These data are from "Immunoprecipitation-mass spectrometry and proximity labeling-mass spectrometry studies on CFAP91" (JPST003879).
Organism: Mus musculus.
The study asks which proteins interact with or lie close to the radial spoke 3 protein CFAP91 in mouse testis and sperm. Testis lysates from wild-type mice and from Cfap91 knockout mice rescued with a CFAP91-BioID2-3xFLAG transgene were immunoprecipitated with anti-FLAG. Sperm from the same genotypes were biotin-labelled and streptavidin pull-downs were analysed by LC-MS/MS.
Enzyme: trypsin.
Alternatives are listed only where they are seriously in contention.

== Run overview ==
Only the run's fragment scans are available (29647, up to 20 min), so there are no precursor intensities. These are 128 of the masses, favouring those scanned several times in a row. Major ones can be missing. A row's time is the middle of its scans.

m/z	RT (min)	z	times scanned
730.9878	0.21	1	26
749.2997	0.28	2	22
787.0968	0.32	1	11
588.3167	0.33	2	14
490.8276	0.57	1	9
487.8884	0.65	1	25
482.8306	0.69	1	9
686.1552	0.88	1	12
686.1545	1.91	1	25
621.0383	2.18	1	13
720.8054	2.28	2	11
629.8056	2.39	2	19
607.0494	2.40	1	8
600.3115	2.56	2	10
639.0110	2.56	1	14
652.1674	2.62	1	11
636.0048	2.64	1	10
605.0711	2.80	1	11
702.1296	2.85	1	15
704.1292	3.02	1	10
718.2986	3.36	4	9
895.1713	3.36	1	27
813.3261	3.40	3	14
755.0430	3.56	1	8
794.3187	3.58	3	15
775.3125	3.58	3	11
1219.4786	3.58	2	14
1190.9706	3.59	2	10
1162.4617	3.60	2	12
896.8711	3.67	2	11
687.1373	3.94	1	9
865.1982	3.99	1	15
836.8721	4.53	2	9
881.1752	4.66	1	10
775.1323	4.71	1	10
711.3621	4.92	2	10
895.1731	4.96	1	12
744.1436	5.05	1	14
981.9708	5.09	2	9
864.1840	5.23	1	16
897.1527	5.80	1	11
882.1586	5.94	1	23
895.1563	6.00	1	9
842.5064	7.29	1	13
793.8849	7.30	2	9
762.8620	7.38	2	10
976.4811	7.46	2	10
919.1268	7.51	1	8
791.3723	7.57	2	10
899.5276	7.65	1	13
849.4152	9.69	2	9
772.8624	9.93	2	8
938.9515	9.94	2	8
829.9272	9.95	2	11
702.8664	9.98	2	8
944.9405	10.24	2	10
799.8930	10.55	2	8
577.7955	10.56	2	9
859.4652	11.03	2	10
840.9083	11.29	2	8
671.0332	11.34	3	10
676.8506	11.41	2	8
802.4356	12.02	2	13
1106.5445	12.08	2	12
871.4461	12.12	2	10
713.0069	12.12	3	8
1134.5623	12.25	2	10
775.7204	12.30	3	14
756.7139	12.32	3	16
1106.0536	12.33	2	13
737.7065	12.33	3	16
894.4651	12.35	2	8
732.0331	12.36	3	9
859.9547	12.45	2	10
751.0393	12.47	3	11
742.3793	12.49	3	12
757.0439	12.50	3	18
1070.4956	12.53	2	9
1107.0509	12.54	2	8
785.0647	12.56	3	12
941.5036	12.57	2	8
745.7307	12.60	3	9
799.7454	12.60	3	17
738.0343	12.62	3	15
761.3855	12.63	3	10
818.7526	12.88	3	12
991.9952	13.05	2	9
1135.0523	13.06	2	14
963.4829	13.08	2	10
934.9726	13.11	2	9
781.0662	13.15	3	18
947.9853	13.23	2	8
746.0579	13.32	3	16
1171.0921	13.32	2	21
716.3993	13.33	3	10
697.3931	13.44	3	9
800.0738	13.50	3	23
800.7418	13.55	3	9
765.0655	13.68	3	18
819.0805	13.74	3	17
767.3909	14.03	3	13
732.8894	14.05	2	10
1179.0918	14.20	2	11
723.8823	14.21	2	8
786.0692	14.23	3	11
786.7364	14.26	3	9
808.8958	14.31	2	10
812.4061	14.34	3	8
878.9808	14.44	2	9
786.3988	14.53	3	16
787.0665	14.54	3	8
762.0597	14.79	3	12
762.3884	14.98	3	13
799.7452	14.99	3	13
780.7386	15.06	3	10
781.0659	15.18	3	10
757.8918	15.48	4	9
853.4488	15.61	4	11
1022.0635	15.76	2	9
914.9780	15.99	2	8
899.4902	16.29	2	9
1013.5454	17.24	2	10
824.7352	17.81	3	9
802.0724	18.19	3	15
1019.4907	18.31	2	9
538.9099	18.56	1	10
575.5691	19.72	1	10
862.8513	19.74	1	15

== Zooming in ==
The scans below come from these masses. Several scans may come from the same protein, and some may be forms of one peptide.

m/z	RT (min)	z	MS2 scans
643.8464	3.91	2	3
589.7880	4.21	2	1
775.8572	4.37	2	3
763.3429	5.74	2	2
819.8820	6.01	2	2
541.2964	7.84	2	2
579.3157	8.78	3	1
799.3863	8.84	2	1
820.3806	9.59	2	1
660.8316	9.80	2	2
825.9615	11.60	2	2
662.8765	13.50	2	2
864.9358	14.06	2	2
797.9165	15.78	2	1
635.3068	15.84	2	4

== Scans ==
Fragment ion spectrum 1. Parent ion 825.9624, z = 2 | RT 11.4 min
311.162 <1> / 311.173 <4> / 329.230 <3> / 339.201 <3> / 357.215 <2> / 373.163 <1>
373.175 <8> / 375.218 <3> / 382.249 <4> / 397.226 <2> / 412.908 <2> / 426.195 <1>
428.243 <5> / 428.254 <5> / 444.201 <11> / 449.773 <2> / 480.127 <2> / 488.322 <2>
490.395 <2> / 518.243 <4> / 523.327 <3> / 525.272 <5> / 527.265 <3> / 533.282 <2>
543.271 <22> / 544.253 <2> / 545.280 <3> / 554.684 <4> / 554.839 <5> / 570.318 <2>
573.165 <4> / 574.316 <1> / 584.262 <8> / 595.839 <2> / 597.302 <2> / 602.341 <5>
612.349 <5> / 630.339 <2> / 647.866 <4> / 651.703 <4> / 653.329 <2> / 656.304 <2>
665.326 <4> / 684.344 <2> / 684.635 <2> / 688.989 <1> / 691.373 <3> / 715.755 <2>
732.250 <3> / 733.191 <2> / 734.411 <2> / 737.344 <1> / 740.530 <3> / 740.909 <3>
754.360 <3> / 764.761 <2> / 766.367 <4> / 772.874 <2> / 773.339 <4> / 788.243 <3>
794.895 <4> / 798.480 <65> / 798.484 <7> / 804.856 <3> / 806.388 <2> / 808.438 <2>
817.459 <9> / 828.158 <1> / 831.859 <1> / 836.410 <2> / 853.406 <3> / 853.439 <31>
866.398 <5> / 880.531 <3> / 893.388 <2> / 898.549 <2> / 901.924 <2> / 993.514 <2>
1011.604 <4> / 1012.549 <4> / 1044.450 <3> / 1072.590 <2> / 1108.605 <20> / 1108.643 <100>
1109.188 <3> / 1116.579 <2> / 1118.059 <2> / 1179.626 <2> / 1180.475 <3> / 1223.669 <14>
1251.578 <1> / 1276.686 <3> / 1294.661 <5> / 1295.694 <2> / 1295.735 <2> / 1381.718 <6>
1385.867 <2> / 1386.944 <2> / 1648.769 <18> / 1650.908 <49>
Potential peptides:
- VAVSADPNVPNVIVTR: almost certain, 99%
Source protein: Rho GDP-dissociation inhibitor 1 (Arhgdia, Q99PT1)
Fragment matches: 311.173 [int PNV], 339.201 [b4-H2O], 357.215 [b4], 426.195 [int DPNV], 428.254 [b5], 488.322 [y4], 525.272 [b6-H2O], 543.271 [b6], 612.349 [y11^2], 647.866 [y12^2], 691.373 [y13^2], 737.344 [b8-NH3], 740.909 [y14^2], 754.360 [b8], 798.484 [y7], 817.459 [prec-NH3^2], 836.410 [b9-NH3], 853.439 [b9], 880.531 [y8-NH3], 1011.604 [y9], 1108.643 [y10], 1223.669 [y11], 1276.686 [b13], 1381.718 [y13], 1650.908 [prec]

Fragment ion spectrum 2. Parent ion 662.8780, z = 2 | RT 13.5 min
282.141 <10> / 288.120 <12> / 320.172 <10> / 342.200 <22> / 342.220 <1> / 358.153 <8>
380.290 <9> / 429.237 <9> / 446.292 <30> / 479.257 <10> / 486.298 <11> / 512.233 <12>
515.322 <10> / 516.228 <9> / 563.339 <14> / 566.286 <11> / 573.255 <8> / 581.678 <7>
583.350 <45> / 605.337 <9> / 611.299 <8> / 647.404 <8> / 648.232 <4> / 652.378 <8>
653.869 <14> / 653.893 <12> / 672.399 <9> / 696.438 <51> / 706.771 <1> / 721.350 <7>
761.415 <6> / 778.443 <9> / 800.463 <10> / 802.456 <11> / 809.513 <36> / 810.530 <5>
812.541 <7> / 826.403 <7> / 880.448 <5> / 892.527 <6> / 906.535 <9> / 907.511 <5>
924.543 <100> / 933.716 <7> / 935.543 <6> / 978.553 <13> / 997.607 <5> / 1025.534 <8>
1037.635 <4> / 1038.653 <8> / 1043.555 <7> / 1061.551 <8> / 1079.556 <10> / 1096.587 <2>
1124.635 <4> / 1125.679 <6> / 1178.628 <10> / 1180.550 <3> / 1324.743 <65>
Potential peptides:
- EASIDILHSIVK: almost certain, 99%
Source protein: 26S proteasome non-ATPase regulatory subunit 11 (Psmd11, Q8BG32)
Fragment matches: 288.120 [b3], 342.200 [int IDI], 446.292 [y4], 479.257 [int DILH], 516.228 [b5], 583.350 [y5], 611.299 [b6-H2O], 653.869 [prec-H2O^2], 696.438 [y6], 809.513 [y7], 906.535 [y8-H2O], 907.511 [y8-NH3], 924.543 [y8], 1037.635 [y9], 1061.551 [b10-H2O], 1079.556 [b10], 1124.635 [y10], 1178.628 [b11], 1324.743 [prec]

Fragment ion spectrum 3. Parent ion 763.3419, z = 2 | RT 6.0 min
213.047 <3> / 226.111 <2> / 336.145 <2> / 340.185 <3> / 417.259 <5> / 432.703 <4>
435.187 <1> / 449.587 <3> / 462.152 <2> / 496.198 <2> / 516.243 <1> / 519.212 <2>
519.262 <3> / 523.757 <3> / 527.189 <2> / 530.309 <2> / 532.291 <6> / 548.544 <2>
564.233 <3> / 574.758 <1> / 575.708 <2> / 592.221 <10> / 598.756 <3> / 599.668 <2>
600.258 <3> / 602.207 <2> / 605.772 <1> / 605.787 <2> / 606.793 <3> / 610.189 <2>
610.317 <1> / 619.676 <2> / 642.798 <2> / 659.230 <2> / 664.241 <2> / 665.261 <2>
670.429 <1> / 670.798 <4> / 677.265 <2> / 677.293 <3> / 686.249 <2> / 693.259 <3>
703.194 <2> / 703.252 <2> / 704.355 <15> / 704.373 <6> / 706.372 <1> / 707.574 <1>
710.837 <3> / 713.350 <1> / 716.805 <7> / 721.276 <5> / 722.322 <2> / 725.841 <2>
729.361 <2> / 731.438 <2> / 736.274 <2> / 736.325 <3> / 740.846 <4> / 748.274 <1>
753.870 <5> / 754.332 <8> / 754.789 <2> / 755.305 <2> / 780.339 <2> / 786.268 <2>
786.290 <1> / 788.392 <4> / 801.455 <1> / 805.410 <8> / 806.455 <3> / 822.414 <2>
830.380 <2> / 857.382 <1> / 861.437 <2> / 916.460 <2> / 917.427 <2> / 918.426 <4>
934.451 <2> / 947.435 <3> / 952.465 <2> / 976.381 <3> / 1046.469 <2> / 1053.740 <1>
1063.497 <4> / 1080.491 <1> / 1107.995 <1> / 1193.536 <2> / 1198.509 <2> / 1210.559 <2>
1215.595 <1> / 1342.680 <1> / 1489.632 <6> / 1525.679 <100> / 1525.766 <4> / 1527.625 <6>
Potential peptides:
- GEEFEETTADNRK: almost certain, 99%
Source protein: Fatty acid-binding protein 9 (Fabp9, O08716)
Fragment matches: 417.259 [y3], 532.291 [y4], 564.233 [a5], 592.221 [b5], 605.787 [y10^2], 703.252 [b6-H2O], 704.373 [y6], 721.276 [b6], 754.332 [prec-H2O^2], 788.392 [y7-NH3], 805.410 [y7], 916.460 [y8-H2O], 917.427 [y8-NH3], 934.451 [y8], 976.381 [b9-H2O], 1046.469 [y9-NH3], 1063.497 [y9], 1193.536 [y10-NH3], 1210.559 [y10], 1525.679 [prec]

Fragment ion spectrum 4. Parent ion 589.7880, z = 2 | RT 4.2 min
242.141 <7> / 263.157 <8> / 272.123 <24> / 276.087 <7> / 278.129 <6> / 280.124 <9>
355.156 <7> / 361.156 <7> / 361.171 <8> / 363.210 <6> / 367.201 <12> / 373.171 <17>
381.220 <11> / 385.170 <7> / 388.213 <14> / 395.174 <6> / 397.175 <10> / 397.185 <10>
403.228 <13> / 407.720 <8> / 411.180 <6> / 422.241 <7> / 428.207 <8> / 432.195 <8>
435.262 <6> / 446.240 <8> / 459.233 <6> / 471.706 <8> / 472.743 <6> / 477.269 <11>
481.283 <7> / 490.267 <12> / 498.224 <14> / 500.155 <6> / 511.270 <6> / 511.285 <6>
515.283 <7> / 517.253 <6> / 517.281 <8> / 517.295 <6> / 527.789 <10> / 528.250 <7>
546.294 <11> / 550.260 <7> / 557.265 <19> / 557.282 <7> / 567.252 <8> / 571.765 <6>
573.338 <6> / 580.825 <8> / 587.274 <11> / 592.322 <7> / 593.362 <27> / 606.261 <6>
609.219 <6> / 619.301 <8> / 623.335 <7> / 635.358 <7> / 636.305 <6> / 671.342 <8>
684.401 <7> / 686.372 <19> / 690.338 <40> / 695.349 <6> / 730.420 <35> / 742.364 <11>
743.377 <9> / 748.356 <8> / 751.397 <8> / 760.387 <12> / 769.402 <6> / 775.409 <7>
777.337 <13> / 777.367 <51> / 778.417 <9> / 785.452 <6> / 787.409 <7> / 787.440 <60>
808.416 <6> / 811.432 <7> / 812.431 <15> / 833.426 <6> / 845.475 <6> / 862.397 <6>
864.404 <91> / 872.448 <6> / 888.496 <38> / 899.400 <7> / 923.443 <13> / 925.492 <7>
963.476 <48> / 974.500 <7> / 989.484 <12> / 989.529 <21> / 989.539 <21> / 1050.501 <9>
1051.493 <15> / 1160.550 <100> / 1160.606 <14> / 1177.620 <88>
Potential peptides:
- QSVSSAELDSR: almost certain, 99%
Source protein: Tetratricopeptide repeat protein 41 (Ttc41, Q692V3)
Fragment matches: 361.171 [int SVSS], 385.170 [b4-NH3], 490.267 [y4], 619.301 [y5], 690.338 [y6], 777.367 [y7], 864.404 [y8], 899.400 [b9-H2O], 963.476 [y9], 1050.501 [y10]

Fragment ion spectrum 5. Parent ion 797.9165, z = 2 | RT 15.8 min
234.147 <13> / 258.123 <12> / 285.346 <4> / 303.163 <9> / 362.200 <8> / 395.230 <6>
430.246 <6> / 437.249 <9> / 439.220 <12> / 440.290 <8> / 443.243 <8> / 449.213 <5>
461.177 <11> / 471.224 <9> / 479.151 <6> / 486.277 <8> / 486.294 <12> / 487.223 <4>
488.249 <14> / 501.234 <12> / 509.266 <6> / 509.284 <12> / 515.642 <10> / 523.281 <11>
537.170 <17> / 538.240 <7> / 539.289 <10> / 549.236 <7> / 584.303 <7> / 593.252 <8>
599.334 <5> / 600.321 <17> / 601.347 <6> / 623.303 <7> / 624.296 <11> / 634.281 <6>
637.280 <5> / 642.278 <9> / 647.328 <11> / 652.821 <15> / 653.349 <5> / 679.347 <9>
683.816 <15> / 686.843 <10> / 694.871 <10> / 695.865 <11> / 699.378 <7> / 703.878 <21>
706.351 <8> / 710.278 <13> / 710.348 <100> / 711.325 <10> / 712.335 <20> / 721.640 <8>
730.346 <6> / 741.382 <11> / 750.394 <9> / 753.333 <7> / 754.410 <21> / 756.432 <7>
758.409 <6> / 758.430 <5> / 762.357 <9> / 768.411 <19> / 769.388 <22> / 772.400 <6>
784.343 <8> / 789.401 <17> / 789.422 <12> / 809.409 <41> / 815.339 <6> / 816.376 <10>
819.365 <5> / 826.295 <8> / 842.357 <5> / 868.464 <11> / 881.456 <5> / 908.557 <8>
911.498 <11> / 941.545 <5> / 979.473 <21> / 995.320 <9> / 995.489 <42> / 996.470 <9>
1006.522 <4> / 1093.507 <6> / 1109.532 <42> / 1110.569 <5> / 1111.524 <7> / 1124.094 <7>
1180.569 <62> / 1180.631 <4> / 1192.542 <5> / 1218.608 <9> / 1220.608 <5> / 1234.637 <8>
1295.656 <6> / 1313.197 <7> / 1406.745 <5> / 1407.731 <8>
Potential peptides:
- STLIANWVSNFQSK: almost certain, 99%
Source protein: Tetratricopeptide repeat protein 41 (Ttc41, Q692V3)
Fragment matches: 234.147 [y2], 362.200 [y3], 486.294 [b5], 509.266 [y4], 623.303 [y5], 647.328 [y11^2], 694.871 [y12-H2O^2], 703.878 [y12^2], 710.348 [y6], 754.410 [y13^2], 768.411 [b7-H2O], 769.388 [b7-NH3], 789.401 [prec-NH3^2], 809.409 [y7], 868.464 [b8-NH3], 995.489 [y8], 1109.532 [y9], 1180.569 [y10], 1406.745 [y12]

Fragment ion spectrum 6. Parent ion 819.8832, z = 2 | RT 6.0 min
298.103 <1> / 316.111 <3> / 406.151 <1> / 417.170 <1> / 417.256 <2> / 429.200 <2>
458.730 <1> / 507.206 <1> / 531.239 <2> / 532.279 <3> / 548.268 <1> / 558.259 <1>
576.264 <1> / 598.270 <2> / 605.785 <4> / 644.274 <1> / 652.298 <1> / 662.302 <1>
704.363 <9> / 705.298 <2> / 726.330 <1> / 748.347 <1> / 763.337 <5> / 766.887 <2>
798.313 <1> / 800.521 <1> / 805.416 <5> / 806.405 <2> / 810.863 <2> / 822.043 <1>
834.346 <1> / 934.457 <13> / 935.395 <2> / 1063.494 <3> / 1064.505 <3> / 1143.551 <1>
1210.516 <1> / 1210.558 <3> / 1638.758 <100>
Compared with scan 3, this peptide measures about 113.08 Da heavier. Recurring here: scan 3's y3, y4, y6, y7, y8, y9, y10 and y10^2. Shifted by that mass: scan 3's b5 to 705.298 (b6 here), b6 to 834.346 (b7 here).
Potential peptides:
- LGEEFEETTADNRK: almost certain, 99%
Source protein: Fatty acid-binding protein 9 (Fabp9, O08716)
Fragment matches: 298.103 [int GEE-H2O], 316.111 [int GEE], 417.256 [y3], 429.200 [b4], 458.730 [y8-H2O^2], 507.206 [int FEET], 532.279 [y4], 548.268 [a5], 558.259 [b5-H2O], 576.264 [b5], 605.785 [y10^2], 704.363 [y6], 705.298 [b6], 763.337 [y13^2], 805.416 [y7], 810.863 [prec-H2O^2], 834.346 [b7], 934.457 [y8], 935.395 [b8], 1063.494 [y9], 1064.505 [y9 13C], 1210.558 [y10], 1638.758 [prec]

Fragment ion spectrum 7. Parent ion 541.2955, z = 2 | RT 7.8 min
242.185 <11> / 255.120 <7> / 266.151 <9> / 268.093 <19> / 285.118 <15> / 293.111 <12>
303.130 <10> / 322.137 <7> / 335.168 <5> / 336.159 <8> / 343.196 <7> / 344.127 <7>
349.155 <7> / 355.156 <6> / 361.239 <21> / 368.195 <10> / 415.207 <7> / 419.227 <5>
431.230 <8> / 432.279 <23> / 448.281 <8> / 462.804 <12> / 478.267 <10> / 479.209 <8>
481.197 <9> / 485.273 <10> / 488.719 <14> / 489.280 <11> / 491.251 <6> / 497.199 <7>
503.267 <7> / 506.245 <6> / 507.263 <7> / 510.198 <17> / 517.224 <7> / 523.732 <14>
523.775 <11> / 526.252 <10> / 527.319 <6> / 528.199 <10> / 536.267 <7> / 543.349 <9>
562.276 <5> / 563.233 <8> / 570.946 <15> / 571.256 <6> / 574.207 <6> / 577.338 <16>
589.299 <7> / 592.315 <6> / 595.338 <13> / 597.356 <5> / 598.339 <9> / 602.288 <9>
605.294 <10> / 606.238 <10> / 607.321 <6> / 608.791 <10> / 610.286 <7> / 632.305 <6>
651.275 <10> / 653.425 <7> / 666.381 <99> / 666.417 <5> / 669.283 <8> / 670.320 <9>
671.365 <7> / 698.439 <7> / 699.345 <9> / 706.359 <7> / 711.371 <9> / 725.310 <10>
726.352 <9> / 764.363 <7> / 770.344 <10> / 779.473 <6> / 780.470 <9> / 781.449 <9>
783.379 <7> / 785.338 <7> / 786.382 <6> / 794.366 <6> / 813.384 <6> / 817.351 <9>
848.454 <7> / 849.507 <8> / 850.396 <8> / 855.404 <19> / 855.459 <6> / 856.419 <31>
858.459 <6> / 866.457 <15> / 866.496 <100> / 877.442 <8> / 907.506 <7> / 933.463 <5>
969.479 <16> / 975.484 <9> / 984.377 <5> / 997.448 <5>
Potential peptides:
- SQSLAYATLK: almost certain, 99%
Source protein: A-kinase anchor protein 4 (Akap4, Q60662)
Fragment matches: 242.185 [y2-H2O], 285.118 [b3-H2O], 303.130 [b3], 361.239 [y3], 419.227 [int LAYA], 432.279 [y4], 577.338 [y5-H2O], 595.338 [y5], 632.305 [b6-H2O], 666.381 [y6], 779.473 [y7], 866.496 [y8]

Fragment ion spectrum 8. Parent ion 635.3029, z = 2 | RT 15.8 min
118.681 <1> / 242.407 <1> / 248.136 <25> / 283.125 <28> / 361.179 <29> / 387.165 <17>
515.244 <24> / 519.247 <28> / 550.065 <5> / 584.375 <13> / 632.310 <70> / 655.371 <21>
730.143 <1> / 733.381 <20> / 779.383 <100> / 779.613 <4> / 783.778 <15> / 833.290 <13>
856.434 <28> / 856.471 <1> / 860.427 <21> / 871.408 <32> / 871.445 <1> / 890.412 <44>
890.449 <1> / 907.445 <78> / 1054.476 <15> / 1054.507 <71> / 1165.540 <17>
Potential peptides:
- SQFQFFYFR: highly likely, 95%
Source protein: Tetratricopeptide repeat protein 41 (Ttc41, Q692V3)
Fragment matches: 519.247 [y7-NH3^2], 632.310 [y4], 779.383 [y5], 890.412 [y6-NH3], 907.445 [y6], 1054.507 [y7], 1165.540 [y8-NH3]

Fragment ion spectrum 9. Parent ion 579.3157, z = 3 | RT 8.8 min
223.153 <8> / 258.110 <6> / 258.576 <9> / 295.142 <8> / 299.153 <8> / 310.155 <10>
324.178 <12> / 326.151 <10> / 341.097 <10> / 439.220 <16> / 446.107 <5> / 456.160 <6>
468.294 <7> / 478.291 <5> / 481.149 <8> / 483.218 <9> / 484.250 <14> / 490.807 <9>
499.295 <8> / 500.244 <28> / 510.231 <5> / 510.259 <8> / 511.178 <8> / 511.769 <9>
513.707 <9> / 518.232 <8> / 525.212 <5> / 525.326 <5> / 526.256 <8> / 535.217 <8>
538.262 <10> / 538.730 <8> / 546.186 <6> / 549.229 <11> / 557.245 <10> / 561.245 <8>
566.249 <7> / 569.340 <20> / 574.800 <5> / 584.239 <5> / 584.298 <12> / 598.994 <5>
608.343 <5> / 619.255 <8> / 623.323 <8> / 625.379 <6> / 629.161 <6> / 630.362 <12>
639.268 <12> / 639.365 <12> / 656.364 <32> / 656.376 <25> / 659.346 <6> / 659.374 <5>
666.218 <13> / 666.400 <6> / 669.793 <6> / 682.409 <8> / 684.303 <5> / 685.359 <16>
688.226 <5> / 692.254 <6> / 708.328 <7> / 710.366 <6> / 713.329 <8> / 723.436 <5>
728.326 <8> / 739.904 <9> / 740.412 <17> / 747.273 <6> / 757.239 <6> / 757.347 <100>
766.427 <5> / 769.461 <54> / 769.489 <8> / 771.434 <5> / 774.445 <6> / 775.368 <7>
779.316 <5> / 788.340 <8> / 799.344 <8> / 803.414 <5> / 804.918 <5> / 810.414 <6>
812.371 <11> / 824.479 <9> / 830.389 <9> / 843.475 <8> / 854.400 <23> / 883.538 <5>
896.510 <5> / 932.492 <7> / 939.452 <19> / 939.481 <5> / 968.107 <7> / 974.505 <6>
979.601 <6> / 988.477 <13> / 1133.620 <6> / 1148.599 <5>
Potential peptides:
- [Carbamidomethyl]-AELRDDPIISTHLAK: about even, 60%
- AE[Carbamidomethyl]LRDDPIISTHLAK: less likely, 5%
These differ only in where the modification sits.
Source protein: 26S proteasome non-ATPase regulatory subunit 11 (Psmd11, Q8BG32), if the peptide is right
Fragment matches (top candidate): 258.110 [b2], 468.294 [y4], 484.250 [b8^2], 510.259 [b4-NH3], 569.340 [y5], 584.298 [b10^2], 656.376 [y6], 757.347 [b6], 769.461 [y7], 854.400 [b7], 979.601 [y9]

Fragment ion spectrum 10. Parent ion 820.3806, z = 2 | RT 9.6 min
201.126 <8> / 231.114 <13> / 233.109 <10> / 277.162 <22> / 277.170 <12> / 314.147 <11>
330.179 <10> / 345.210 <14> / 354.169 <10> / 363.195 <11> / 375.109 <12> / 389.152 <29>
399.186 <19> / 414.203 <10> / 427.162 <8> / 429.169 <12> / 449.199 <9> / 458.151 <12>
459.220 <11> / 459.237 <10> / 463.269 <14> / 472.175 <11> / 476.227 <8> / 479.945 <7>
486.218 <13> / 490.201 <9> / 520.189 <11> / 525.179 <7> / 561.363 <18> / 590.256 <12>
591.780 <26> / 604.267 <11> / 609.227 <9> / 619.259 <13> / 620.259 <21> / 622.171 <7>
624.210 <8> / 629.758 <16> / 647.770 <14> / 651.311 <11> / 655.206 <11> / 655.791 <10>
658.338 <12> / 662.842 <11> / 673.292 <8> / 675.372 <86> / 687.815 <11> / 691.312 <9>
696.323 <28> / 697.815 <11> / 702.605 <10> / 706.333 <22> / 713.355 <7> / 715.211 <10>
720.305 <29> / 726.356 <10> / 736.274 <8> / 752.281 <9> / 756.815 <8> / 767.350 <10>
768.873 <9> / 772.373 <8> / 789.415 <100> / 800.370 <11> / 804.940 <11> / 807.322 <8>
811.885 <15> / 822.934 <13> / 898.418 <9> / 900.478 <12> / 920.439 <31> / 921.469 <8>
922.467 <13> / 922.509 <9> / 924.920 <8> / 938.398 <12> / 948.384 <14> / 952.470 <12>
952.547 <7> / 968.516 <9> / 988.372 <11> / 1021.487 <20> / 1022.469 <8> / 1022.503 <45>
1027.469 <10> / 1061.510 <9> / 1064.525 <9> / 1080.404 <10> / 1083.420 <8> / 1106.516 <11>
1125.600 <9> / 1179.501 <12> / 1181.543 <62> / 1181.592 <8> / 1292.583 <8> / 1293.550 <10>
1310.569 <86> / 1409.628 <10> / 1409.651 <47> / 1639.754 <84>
Potential peptides:
- MVVEC[Carbamidomethyl]TMNNVVSTR: almost certain, 99%
Source protein: Fatty acid-binding protein 9 (Fabp9, O08716)
Fragment matches: 231.114 [b2], 330.179 [b3], 363.195 [y3], 459.220 [b4], 619.259 [b5], 655.791 [y11^2], 658.338 [y6-NH3], 675.372 [y6], 696.323 [y12-H2O^2], 720.305 [b6], 772.373 [y7-NH3], 789.415 [y7], 811.885 [prec-NH3^2], 920.439 [y8], 1021.487 [y9], 1181.543 [y10], 1292.583 [y11-H2O], 1293.550 [y11-NH3], 1310.569 [y11], 1409.651 [y12], 1639.754 [prec]

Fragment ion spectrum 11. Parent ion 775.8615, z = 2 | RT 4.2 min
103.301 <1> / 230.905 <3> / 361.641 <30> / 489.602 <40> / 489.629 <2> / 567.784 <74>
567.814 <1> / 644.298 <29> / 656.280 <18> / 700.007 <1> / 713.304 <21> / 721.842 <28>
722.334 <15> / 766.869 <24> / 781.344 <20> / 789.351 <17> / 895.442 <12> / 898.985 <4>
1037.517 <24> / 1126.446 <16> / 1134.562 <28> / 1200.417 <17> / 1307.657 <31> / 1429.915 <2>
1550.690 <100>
Potential peptides:
- DEATPAAGNHPDSLR: highly likely, 90%
Source protein: Torsin-1A-interacting protein 1 (Tor1aip1, Q921T2)
Fragment matches: 567.784 [y11^2], 656.280 [b7], 713.304 [b8], 766.869 [prec-H2O^2], 895.442 [y8], 1037.517 [y10], 1134.562 [y11]

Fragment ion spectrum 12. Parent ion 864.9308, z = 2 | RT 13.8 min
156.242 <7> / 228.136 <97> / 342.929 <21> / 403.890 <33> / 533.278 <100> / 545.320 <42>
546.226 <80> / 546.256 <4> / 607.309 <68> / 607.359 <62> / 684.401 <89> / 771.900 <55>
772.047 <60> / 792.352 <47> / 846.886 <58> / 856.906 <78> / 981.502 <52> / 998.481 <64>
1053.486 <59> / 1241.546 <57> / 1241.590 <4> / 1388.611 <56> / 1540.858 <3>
Potential peptides:
- NIIFFSTNC[Carbamidomethyl]VEGTAR: more likely than not, 75%
Source protein: Sodium/potassium-transporting ATPase subunit alpha-4 (Atp1a4, Q9WV27), if the peptide is right
Fragment matches: 228.136 [b2], 533.278 [y5], 792.352 [y7], 1241.546 [y11], 1388.611 [y12]

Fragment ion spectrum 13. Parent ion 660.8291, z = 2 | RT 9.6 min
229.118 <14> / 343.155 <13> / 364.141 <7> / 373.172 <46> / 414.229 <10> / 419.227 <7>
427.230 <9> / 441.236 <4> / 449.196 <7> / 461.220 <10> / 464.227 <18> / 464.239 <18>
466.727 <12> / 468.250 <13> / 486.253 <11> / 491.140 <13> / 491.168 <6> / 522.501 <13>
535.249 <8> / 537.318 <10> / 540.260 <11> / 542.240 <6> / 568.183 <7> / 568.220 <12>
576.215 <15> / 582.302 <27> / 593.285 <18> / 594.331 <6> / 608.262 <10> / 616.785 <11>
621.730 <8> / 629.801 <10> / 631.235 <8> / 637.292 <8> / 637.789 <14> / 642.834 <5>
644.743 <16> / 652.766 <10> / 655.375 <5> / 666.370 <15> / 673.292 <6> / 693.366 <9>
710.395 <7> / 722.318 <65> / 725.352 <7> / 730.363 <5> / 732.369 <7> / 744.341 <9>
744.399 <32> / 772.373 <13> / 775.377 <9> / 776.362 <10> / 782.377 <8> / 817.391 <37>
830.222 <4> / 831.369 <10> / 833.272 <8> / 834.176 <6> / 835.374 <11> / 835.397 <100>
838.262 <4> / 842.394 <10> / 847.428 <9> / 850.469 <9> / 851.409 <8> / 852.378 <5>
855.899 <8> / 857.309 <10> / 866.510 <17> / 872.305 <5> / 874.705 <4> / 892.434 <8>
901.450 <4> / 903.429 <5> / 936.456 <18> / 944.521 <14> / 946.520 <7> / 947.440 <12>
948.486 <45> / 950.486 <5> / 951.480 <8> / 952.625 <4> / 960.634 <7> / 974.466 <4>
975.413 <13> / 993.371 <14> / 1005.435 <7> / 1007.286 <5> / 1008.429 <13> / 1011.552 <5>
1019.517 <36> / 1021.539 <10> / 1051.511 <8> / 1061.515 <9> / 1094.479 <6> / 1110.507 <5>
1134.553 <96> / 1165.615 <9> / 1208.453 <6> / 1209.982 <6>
Potential peptides:
- SVDAILEESTEK: almost certain, 99%
Source protein: Ubiquitin carboxyl-terminal hydrolase 47 (Usp47, Q8BY87)
Fragment matches: 373.172 [b4], 464.239 [y4], 468.250 [b5-H2O], 486.253 [b5], 593.285 [y5], 722.318 [y6], 817.391 [y7-H2O], 835.397 [y7], 948.486 [y8], 1019.517 [y9], 1134.553 [y10]

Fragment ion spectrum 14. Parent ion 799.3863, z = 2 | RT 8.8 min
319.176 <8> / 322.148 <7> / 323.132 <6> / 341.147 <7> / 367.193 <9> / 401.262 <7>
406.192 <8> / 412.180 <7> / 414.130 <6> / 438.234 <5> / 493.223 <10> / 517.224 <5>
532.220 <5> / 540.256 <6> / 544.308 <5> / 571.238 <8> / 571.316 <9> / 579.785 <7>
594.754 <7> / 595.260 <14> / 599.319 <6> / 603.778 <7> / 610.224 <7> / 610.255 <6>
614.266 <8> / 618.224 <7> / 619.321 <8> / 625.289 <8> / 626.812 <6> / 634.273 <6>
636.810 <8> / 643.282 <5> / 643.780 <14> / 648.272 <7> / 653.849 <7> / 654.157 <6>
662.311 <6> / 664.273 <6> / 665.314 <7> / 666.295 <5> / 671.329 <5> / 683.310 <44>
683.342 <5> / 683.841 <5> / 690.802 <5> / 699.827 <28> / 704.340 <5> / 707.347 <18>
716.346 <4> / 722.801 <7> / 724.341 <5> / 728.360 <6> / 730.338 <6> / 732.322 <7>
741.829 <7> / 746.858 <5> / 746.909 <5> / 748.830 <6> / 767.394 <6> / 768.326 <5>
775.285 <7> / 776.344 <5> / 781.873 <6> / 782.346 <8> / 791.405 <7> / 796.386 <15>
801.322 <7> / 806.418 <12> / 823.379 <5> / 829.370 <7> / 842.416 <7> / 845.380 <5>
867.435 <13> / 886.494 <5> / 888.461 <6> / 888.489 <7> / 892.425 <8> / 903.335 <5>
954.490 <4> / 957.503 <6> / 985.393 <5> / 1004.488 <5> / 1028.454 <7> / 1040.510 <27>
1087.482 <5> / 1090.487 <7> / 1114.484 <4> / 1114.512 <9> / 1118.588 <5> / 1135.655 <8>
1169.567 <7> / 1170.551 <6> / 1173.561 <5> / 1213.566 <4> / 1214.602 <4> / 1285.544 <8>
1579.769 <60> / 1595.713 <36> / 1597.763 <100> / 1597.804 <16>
Potential peptides:
- QTQAESFVLTSSDGK: highly likely, 90%
Source protein: Intraflagellar transport protein 80 homolog (Ift80, Q8K057)
Fragment matches: 341.147 [b3-NH3], 406.192 [y4], 412.180 [b4-NH3], 493.223 [y5], 707.347 [y7], 806.418 [y8], 1004.488 [b9], 1040.510 [y10], 1169.567 [y11], 1597.763 [prec]
Probably mixed in: ISIGGGSC[Carbamidomethyl]AISGGYGSR (2+, m/z 799.88): 683.310 [y7], 796.386 [y8], 1114.484 [y11], 1285.544 [y14]

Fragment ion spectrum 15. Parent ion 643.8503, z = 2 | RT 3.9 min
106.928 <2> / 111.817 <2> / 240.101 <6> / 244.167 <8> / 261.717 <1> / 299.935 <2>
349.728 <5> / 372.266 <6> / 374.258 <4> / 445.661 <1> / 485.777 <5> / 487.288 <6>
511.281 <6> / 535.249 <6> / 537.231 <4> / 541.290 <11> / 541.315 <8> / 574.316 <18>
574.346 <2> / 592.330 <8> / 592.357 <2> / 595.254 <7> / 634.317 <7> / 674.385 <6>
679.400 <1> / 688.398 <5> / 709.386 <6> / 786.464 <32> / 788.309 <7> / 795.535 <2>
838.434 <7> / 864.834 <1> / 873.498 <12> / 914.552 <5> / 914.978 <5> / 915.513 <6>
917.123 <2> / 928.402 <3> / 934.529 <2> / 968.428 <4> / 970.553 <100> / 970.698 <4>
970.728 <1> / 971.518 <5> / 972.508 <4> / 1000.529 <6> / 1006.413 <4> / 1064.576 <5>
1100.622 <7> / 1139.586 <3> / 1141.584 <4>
Potential peptides:
- STQPSLVSDKPK: almost certain, 99%
Source protein: Tetratricopeptide repeat protein 41 (Ttc41, Q692V3)
Fragment matches: 244.167 [y2], 372.266 [y3], 485.777 [y9^2], 487.288 [y4], 541.290 [y10-NH3^2], 574.316 [y5], 786.464 [y7], 873.498 [y8], 970.553 [y9]

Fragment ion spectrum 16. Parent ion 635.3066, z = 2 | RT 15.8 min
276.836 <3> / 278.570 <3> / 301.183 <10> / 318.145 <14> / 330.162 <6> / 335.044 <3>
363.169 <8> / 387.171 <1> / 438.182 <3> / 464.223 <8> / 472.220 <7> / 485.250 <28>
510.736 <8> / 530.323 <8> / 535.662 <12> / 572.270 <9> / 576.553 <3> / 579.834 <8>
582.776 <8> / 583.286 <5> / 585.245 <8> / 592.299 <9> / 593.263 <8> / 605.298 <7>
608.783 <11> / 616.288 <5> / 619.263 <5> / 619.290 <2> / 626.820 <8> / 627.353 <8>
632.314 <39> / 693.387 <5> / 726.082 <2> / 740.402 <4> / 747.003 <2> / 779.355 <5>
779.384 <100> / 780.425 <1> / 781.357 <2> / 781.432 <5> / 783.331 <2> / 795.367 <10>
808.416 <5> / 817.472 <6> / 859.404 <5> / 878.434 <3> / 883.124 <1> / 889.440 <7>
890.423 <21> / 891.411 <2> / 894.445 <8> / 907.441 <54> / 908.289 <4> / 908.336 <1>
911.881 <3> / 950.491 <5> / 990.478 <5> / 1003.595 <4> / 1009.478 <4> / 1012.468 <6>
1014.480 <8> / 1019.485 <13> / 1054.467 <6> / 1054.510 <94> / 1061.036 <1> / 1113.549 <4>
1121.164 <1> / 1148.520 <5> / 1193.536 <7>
The same precursor as scan 8 and at about the same time. The peaks in common include scan 8's y4, y5, y6 and y7.
Potential peptides:
- SQFQFFYFR: almost certain, 99%
Source protein: Tetratricopeptide repeat protein 41 (Ttc41, Q692V3)
Fragment matches: 363.169 [b3], 485.250 [y3], 632.314 [y4], 779.384 [y5], 890.423 [y6-NH3], 907.441 [y6], 1054.510 [y7]

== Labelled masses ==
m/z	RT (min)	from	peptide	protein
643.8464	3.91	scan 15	STQPSLVSDKPK	Ttc41
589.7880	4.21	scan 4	QSVSSAELDSR	Ttc41
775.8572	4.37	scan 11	DEATPAAGNHPDSLR	Tor1aip1
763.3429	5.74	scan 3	GEEFEETTADNRK	Fabp9
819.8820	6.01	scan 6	LGEEFEETTADNRK	Fabp9
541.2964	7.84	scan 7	SQSLAYATLK	Akap4
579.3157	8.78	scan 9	[Carbamidomethyl]-AELRDDPIISTHLAK (uncertain)	Psmd11, if the peptide is right
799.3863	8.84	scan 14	QTQAESFVLTSSDGK	Ift80
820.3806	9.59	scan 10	MVVEC[Carbamidomethyl]TMNNVVSTR	Fabp9
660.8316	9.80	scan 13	SVDAILEESTEK	Usp47
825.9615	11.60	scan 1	VAVSADPNVPNVIVTR	Arhgdia
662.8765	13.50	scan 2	EASIDILHSIVK	Psmd11
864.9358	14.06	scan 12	NIIFFSTNC[Carbamidomethyl]VEGTAR (uncertain)	Atp1a4, if the peptide is right
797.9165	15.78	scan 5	STLIANWVSNFQSK	Ttc41
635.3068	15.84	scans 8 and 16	SQFQFFYFR	Ttc41

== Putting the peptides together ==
- Scans 3, 6 and 10: 3 peptides of Fatty acid-binding protein 9 (Fabp9, O08716). These scans cover residues 67-80 and 114-127 of its 132 residues.
- Scans 4, 5, 8, 15 and 16: 4 peptides of Tetratricopeptide repeat protein 41 (Ttc41, Q692V3). These scans cover residues 175-183, 350-363, 1163-1174 and 1239-1249 of its 1318 residues.